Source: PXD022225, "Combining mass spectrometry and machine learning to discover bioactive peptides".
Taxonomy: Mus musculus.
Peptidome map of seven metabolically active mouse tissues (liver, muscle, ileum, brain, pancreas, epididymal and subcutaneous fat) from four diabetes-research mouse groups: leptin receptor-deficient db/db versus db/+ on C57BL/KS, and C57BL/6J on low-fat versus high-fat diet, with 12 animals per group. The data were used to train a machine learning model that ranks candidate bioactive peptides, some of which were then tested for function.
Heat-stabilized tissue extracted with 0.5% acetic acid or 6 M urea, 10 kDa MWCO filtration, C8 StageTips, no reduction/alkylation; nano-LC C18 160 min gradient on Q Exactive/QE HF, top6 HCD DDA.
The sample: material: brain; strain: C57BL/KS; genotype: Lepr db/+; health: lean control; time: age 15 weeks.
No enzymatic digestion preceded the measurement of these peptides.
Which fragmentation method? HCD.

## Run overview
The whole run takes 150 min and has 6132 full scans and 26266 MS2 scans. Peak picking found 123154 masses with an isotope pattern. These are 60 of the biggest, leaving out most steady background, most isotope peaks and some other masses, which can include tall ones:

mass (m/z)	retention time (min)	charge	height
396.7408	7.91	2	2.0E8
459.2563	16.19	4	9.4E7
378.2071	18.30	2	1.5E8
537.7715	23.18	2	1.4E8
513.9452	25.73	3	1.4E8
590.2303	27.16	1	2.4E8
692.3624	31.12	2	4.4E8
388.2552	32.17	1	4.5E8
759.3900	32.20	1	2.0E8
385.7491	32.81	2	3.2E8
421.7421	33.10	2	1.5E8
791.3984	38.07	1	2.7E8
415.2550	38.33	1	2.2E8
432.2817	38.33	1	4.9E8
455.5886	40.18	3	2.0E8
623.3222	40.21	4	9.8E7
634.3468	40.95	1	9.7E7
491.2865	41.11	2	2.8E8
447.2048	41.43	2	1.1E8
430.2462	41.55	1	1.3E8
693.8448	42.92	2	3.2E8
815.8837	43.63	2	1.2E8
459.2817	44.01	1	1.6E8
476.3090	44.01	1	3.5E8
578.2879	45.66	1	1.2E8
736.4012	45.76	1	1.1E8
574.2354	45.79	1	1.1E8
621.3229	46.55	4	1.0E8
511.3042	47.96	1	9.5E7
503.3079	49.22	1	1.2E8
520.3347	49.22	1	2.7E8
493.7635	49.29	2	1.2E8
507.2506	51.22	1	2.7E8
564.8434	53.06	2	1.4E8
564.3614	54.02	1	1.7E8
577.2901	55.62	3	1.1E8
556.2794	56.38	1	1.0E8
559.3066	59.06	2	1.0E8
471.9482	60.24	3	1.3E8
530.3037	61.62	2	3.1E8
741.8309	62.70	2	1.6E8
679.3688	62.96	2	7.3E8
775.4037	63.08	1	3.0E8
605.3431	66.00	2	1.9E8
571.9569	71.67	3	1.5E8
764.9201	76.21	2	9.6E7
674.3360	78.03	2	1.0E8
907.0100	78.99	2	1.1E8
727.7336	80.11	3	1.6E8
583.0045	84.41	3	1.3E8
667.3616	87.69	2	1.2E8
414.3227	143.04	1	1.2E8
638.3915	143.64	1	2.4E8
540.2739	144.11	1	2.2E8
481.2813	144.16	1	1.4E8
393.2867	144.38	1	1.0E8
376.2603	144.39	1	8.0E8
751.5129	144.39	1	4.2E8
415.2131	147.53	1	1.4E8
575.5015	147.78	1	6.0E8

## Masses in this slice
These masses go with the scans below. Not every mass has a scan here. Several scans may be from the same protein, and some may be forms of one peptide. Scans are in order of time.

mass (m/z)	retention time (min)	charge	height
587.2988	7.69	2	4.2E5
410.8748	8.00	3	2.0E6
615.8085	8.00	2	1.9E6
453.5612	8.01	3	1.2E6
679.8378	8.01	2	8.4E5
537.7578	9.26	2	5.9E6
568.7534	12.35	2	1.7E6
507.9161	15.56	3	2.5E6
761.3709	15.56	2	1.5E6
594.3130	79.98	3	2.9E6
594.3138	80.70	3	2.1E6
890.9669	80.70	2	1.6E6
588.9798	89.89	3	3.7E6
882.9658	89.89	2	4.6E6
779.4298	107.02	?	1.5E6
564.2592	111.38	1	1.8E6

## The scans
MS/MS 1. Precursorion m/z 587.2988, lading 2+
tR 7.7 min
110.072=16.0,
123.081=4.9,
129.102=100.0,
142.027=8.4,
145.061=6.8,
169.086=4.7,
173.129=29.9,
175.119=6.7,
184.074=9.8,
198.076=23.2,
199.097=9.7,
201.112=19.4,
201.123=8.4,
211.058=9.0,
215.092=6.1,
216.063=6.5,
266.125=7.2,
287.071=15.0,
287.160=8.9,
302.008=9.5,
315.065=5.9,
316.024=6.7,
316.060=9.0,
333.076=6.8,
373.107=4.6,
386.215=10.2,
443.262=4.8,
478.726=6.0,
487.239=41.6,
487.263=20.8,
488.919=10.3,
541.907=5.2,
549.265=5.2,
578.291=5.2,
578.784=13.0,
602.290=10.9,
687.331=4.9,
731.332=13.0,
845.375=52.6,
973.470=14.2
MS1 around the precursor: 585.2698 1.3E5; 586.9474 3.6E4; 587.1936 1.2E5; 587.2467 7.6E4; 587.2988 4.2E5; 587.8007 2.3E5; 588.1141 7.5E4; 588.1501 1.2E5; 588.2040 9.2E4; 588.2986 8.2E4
What each peak is: y1 at 175.12; y3 at 386.22; y4 at 487.26; y5 at 602.29; y6 at 731.33; y7 at 845.38; y8 at 973.47; y8^2 at 487.24; b2 at 201.12; b4 at 443.26; b6 at 687.33; y8-NH3^2 at 478.73; a2 at 173.13; precursor-H2O^2 at 578.29; precursor-NH3^2 at 578.78
Suggested sequence: SLKNEDTPNR
Reliability: 99%

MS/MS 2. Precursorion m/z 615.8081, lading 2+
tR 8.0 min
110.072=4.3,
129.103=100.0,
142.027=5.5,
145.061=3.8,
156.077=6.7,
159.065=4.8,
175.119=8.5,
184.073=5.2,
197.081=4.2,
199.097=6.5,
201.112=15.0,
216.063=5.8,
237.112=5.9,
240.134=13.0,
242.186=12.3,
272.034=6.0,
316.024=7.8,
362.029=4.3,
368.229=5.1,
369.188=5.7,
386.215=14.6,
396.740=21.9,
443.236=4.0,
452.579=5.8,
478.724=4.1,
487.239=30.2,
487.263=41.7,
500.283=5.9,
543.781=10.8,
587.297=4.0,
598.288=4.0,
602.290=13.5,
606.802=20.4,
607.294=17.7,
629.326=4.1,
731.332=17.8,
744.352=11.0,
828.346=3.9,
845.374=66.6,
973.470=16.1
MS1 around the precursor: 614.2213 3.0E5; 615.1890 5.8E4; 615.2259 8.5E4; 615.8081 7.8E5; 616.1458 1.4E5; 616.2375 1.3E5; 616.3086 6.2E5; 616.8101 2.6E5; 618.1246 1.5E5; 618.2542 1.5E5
Compared with scan 1, the neutral mass is about 57.02 Da heavier. Recurring here: scan 1's y1, y3, y4, y5, y6, y7, y8 and y8^2. Moved by the same mass: scan 1's b4 to 500.28 (b5 here), b6 to 744.35 (b7 here).
What each peak is: y1 at 175.12; y3 at 386.22; y4 at 487.26; y5 at 602.29; y6 at 731.33; y7 at 845.37; y8 at 973.47; y8^2 at 487.24; y9^2 at 543.78; y10^2 at 587.30; b2 at 145.06; b5 at 500.28; b6 at 629.33; b7 at 744.35; y3-NH3 at 369.19; y7-NH3 at 828.35; y8-NH3^2 at 478.72; b3-H2O at 240.13; b4-H2O at 368.23; precursor-H2O^2 at 606.80; precursor-NH3^2 at 607.29; internal LK at 242.19
Suggested sequence: GSLKNEDTPNR
Reliability: 99%

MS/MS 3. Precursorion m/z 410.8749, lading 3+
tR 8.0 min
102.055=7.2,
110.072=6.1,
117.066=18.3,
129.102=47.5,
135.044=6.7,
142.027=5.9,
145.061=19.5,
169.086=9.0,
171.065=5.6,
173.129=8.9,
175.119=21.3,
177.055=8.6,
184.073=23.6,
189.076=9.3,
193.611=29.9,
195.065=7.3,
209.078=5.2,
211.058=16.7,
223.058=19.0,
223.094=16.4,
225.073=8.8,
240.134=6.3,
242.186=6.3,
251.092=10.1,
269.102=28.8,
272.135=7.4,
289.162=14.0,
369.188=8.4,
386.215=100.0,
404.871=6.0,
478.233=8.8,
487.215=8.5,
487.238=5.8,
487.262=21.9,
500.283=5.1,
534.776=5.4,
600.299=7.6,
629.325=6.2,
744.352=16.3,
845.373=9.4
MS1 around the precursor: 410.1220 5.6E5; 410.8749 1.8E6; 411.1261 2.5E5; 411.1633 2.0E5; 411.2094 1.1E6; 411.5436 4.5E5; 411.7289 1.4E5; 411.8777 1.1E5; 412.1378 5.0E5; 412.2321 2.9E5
The same neutral mass as scan 2, at another charge and at about the same time. Recurring here: scan 2's b5, b6, b7, y1, y3, y4, y7 and y8^2.
What each peak is: y1 at 175.12; y2 at 289.16; y3 at 386.22; y3^2 at 193.61; y4 at 487.26; y7 at 845.37; y8^2 at 487.24; b2 at 145.06; b5 at 500.28; b6 at 629.33; b7 at 744.35; y2-NH3 at 272.14; y3-NH3 at 369.19; y8-H2O^2 at 478.23; y9-H2O^2 at 534.78; b3-H2O at 240.13; a2 at 117.07; precursor-H2O^3 at 404.87; internal LK at 242.19; internal KNED at 487.22; immonium E at 102.06
Suggested sequence: GSLKNEDTPNR
Reliability: 99%

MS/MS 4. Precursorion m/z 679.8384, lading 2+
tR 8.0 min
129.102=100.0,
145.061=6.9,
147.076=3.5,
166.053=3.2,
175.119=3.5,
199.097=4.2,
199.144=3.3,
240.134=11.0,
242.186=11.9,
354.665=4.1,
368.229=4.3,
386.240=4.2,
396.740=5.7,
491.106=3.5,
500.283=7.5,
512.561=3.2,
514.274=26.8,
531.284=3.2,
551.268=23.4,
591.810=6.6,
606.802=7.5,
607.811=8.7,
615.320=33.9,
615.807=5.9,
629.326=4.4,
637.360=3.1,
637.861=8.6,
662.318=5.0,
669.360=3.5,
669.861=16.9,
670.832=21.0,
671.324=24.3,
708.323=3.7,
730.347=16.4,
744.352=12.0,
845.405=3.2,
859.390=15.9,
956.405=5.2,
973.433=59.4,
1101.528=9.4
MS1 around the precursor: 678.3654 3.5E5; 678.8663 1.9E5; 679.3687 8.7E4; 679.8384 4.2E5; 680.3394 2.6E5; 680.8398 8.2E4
Compared with scan 3, the neutral mass is about 128.06 Da heavier. Shared peaks include scan 3's b2, b5, b6 and b7. Shifted by that mass, divided by the ion's charge: that scan's y3 to 514.27 (y4 here), y4 to 615.32 (y5 here), y7 to 973.43 (y8 here), y8^2 to 551.27 (y9^2 here).
What each peak is: y1 at 147.08; y4 at 514.27; y5 at 615.32; y6 at 730.35; y7 at 859.39; y8 at 973.43; y9 at 1101.53; y9^2 at 551.27; y10^2 at 607.81; b2 at 145.06; b4 at 386.24; b5 at 500.28; b6 at 629.33; b7 at 744.35; b8 at 845.41; b11^2 at 606.80; y8-NH3 at 956.41; b3-H2O at 240.13; b4-H2O at 368.23; precursor-H2O^2 at 670.83; precursor-NH3^2 at 671.32; internal LK at 242.19
Suggested sequence: GSLKNEDTPNRQ
Reliability: 99%

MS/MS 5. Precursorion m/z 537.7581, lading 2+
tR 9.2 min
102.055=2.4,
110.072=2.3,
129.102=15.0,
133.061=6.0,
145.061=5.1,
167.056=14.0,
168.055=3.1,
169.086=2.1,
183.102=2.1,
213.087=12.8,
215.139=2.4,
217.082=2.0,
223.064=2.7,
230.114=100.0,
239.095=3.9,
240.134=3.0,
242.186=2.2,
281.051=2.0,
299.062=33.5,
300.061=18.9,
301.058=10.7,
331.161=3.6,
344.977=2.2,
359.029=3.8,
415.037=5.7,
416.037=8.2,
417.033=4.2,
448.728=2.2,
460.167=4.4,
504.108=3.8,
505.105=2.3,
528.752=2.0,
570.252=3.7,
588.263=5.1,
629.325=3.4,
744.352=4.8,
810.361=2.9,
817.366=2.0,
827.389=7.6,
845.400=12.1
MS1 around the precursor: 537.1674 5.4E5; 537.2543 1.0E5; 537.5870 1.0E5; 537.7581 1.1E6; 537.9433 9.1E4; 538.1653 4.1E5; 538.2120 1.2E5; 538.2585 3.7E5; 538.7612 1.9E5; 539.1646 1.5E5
Compared with scan 2, this peptide measures about 156.10 Da lighter. Shared peaks include scan 2's b2, b6 and b7. Moved by the same mass: that scan's y3 to 230.11 (y2 here), y4 to 331.16 (y3 here), y8 to 817.37 (y7 here).
What each peak is: y1 at 133.06; y2 at 230.11; y3 at 331.16; y7 at 817.37; b2 at 145.06; b6 at 629.33; b7 at 744.35; b8 at 845.40; y2-NH3 at 213.09; b3-H2O at 240.13; b8-H2O at 827.39; precursor-H2O^2 at 528.75; internal DT at 217.08; internal LK at 242.19; internal NEDT at 460.17; immonium E at 102.06
Suggested sequence: GSLKNEDTPN
Reliability: 99%

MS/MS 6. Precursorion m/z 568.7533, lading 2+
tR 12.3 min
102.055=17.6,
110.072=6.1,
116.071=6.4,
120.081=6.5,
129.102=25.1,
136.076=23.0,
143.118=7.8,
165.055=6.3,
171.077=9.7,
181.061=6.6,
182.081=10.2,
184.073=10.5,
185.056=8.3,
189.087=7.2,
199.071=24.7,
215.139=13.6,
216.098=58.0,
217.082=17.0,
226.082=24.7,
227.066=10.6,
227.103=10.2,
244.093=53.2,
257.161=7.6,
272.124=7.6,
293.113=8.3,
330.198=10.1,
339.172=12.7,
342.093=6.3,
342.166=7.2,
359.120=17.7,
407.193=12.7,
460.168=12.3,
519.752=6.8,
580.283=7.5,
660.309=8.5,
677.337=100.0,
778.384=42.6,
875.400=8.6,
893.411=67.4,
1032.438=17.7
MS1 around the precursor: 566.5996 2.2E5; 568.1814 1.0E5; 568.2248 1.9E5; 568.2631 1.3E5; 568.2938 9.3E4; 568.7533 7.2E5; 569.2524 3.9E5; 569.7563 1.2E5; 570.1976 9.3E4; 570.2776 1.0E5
What each peak is: y1 at 182.08; y4 at 580.28; y5 at 677.34; y5^2 at 339.17; y6 at 778.38; y7 at 893.41; b2 at 244.09; b3 at 359.12; b4 at 460.17; y2-NH3 at 293.11; y5-NH3 at 660.31; y7-H2O at 875.40; b2-H2O at 226.08; b2-NH3 at 227.07; b3-NH3 at 342.09; a2 at 216.10; internal DT-CO at 189.09; internal DT-H2O at 199.07; internal DT at 217.08; immonium E at 102.06; immonium Y at 136.08
Suggested sequence: NEDTPNRQY
Reliability: 99%

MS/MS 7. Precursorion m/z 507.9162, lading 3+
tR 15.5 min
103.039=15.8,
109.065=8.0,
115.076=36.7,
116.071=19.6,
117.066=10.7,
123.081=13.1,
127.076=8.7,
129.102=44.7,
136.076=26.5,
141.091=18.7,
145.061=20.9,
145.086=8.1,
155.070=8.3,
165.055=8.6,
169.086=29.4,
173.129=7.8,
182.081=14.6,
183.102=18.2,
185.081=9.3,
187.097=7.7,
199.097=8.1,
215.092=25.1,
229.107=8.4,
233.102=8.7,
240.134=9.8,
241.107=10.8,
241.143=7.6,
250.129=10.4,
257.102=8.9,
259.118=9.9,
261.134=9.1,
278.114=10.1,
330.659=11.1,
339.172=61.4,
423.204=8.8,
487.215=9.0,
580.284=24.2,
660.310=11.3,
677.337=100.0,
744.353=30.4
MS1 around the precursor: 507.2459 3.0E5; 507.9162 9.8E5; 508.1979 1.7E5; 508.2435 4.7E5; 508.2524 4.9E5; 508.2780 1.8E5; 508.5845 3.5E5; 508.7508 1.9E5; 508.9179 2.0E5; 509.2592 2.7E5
Relative to scan 4, this peptide measures about 163.06 Da heavier. The peaks in common include that scan's b2 and b7. Shifted by that mass: scan 4's y4 to 677.34 (y5 here).
What each peak is: y1 at 182.08; y4 at 580.28; y5 at 677.34; y5^2 at 339.17; b2 at 145.06; b7 at 744.35; b8^2 at 423.20; y5-NH3 at 660.31; y5-NH3^2 at 330.66; b3-H2O at 240.13; a2 at 117.07; internal KNED at 487.22; immonium Y at 136.08
Suggested sequence: GSLKNEDTPNRQY
Reliability: 90%

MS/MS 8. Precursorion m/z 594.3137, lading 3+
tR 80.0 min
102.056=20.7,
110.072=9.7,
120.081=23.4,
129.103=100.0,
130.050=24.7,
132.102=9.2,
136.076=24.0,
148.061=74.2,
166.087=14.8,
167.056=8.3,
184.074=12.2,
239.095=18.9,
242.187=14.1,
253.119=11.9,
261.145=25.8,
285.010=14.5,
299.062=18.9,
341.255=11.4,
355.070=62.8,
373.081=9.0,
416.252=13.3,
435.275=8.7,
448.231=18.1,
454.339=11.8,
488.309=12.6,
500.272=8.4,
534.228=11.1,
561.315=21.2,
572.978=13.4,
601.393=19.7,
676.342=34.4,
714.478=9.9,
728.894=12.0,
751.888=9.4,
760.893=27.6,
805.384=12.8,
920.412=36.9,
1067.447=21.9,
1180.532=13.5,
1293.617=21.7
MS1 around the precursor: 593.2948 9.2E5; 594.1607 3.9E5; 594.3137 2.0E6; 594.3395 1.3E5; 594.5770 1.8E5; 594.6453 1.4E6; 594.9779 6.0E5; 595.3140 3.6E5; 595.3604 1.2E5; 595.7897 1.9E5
What each peak is: y1 at 148.06; y2 at 261.15; y4 at 488.31; y5 at 601.39; y6 at 714.48; b3 at 448.23; b4 at 561.32; b5 at 676.34; b6 at 805.38; b7 at 920.41; b8 at 1067.45; b8^2 at 534.23; b9 at 1180.53; b10 at 1293.62; b12^2 at 760.89; y1-H2O at 130.05; b12-H2O^2 at 751.89; precursor-CH4SO^3 at 572.98; internal LK at 242.19; internal LKV at 341.26; internal LLKV at 454.34; immonium E at 102.06; immonium Y at 136.08
Suggested sequence: RQYLDEDM(ox)LLKVLE
Reliability: 99%

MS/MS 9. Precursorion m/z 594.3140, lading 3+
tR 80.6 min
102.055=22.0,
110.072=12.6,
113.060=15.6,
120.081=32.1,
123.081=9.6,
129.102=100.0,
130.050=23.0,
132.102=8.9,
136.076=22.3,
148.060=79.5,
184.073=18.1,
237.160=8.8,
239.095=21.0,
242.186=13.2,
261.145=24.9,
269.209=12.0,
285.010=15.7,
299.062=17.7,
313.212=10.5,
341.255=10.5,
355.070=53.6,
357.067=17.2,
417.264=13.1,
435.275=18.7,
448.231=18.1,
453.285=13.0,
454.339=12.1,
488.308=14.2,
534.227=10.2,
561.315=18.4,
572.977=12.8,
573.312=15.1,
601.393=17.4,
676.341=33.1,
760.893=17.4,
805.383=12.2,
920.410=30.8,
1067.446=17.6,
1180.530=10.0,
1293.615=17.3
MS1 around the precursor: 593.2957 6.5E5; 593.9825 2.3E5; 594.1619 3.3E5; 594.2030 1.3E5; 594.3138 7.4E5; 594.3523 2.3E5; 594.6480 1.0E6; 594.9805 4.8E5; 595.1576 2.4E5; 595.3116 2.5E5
The same precursor as scan 8. Shared peaks include scan 8's b8^2, b9, b10, b12^2, y1, y2, y4 and y5.
What each peak is: y1 at 148.06; y2 at 261.15; y4 at 488.31; y5 at 601.39; b3 at 448.23; b4 at 561.32; b5 at 676.34; b6 at 805.38; b7 at 920.41; b8 at 1067.45; b8^2 at 534.23; b9 at 1180.53; b10 at 1293.62; b12^2 at 760.89; y1-H2O at 130.05; precursor-CH4SO^3 at 572.98; internal LK at 242.19; internal LKV at 341.26; internal LLKV at 454.34; immonium E at 102.06; immonium Y at 136.08; precursor-CH4SO^3 isotope at 573.31
Suggested sequence: RQYLDEDM(ox)LLKVLE
Reliability: 99%

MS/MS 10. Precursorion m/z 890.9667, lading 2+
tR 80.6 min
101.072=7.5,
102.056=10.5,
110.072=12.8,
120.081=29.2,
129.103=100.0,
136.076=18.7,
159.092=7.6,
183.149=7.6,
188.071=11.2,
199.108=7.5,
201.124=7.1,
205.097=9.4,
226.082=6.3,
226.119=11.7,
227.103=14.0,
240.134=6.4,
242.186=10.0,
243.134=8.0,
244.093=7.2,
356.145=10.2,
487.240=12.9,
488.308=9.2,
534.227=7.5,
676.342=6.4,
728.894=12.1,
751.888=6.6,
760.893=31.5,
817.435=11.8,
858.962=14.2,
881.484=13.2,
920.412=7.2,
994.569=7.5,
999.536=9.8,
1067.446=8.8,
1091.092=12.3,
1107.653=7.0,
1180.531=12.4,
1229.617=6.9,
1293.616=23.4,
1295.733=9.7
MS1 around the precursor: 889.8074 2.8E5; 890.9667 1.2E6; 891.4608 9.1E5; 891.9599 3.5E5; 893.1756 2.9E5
The same neutral mass as scan 8, at another charge. Recurring here: that scan's b5, b7, b8, b8^2, b9, b10, b12^2 and y4.
What each peak is: y4 at 488.31; b5 at 676.34; b7 at 920.41; b8 at 1067.45; b8^2 at 534.23; b9 at 1180.53; b10 at 1293.62; b12^2 at 760.89; b13^2 at 817.44; y2-H2O at 243.13; b10-CH4SO at 1229.62; b12-H2O^2 at 751.89; precursor-CH4SO^2 at 858.96; immonium Q at 101.07; immonium E at 102.06; immonium Y at 136.08
Suggested sequence: RQYLDEDM(ox)LLKVLE
Reliability: 99%
Likely co-fragmented peptide: LRPTLNELGISTPEEL, 2+, precursor 891.49. Ions: y4 at 487.24; b9 at 994.57; b10 at 1107.65; b12 at 1295.73

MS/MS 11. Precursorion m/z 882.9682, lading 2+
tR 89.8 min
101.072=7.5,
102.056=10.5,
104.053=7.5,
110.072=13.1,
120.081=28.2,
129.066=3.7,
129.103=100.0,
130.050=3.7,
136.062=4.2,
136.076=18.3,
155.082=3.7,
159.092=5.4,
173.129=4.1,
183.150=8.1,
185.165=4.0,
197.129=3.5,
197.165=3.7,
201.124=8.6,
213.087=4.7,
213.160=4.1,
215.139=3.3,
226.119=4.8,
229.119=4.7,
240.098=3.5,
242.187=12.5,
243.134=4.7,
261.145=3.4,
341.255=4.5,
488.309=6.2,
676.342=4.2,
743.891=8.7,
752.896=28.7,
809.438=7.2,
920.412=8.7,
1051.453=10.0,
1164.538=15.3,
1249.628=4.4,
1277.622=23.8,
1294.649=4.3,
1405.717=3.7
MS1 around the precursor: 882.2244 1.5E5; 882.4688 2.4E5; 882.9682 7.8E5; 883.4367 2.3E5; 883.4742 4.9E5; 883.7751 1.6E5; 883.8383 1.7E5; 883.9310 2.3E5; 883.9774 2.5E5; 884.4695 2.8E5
Relative to scan 10, the neutral mass is about 16.00 Da lighter. The peaks in common include scan 10's b5, b7 and y4. Shifted by that mass, divided by the ion's charge: that scan's b8 to 1051.45, b9 to 1164.54, b10 to 1277.62, b12^2 to 752.90, b13^2 to 809.44.
What each peak is: y2 at 261.15; y4 at 488.31; b5 at 676.34; b7 at 920.41; b8 at 1051.45; b9 at 1164.54; b10 at 1277.62; b11 at 1405.72; b12^2 at 752.90; b13^2 at 809.44; y1-H2O at 130.05; y2-H2O at 243.13; b12-H2O^2 at 743.89; a10 at 1249.63; internal LKV at 341.26; immonium Q at 101.07; immonium E at 102.06; immonium M at 104.05; immonium Y at 136.08
Suggested sequence: RQYLDEDMLLKVLE
Reliability: 99%

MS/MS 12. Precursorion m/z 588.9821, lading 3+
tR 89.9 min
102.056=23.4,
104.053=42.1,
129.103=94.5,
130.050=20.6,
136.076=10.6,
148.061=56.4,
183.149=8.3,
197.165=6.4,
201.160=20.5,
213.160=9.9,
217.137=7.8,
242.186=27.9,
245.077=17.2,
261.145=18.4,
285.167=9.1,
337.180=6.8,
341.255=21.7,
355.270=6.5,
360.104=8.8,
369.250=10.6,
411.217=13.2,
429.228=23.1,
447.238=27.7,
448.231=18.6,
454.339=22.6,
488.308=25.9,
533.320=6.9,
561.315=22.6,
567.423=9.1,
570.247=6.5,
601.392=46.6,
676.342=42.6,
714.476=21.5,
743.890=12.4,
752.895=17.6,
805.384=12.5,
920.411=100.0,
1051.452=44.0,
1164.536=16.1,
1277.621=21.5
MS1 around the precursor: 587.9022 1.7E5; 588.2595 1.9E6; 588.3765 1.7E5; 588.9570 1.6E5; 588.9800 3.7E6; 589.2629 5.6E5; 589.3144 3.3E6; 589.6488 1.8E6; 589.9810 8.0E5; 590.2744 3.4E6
Same neutral mass as scan 11, at another charge and at about the same time. Recurring here: that scan's b5, b7, b8, b9, b10, b12^2, y2 and y4.
What each peak is: y1 at 148.06; y2 at 261.15; y4 at 488.31; y5 at 601.39; y6 at 714.48; b2 at 285.17; b3 at 448.23; b4 at 561.32; b5 at 676.34; b6 at 805.38; b7 at 920.41; b8 at 1051.45; b9 at 1164.54; b10 at 1277.62; b12^2 at 752.90; y1-H2O at 130.05; b12-H2O^2 at 743.89; a4 at 533.32; internal VL at 213.16; internal LK at 242.19; internal DE at 245.08; internal LKV at 341.26; internal LLK at 355.27; internal DED at 360.10; internal LLKV at 454.34; immonium E at 102.06; immonium M at 104.05; immonium Y at 136.08
Suggested sequence: RQYLDEDMLLKVLE
Reliability: 99%

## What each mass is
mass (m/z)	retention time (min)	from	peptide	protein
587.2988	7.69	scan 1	SLKNEDTPNR	Scg2
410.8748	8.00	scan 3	GSLKNEDTPNR	Scg2
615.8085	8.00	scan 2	GSLKNEDTPNR	Scg2
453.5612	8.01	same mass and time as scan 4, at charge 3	GSLKNEDTPNRQ	Scg2
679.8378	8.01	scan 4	GSLKNEDTPNRQ	Scg2
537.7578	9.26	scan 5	GSLKNEDTPN	Scg2
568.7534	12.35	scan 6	NEDTPNRQY	Scg2
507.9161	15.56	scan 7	GSLKNEDTPNRQY	Scg2
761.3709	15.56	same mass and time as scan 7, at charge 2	GSLKNEDTPNRQY	Scg2
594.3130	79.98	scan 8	RQYLDEDM(ox)LLKVLE	Scg2
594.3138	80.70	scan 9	RQYLDEDM(ox)LLKVLE	Scg2
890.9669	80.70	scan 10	RQYLDEDM(ox)LLKVLE	Scg2
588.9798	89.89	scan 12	RQYLDEDMLLKVLE	Scg2
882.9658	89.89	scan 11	RQYLDEDMLLKVLE	Scg2
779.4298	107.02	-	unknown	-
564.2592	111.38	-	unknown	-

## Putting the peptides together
- Scans 1, 2, 3, 4, 5, 6, 7, 8, 9, 10, 11 and 12: 7 peptides of Secretogranin-2 (Scg2, Q03517). These scans cover residues 572-595 of its 617 residues.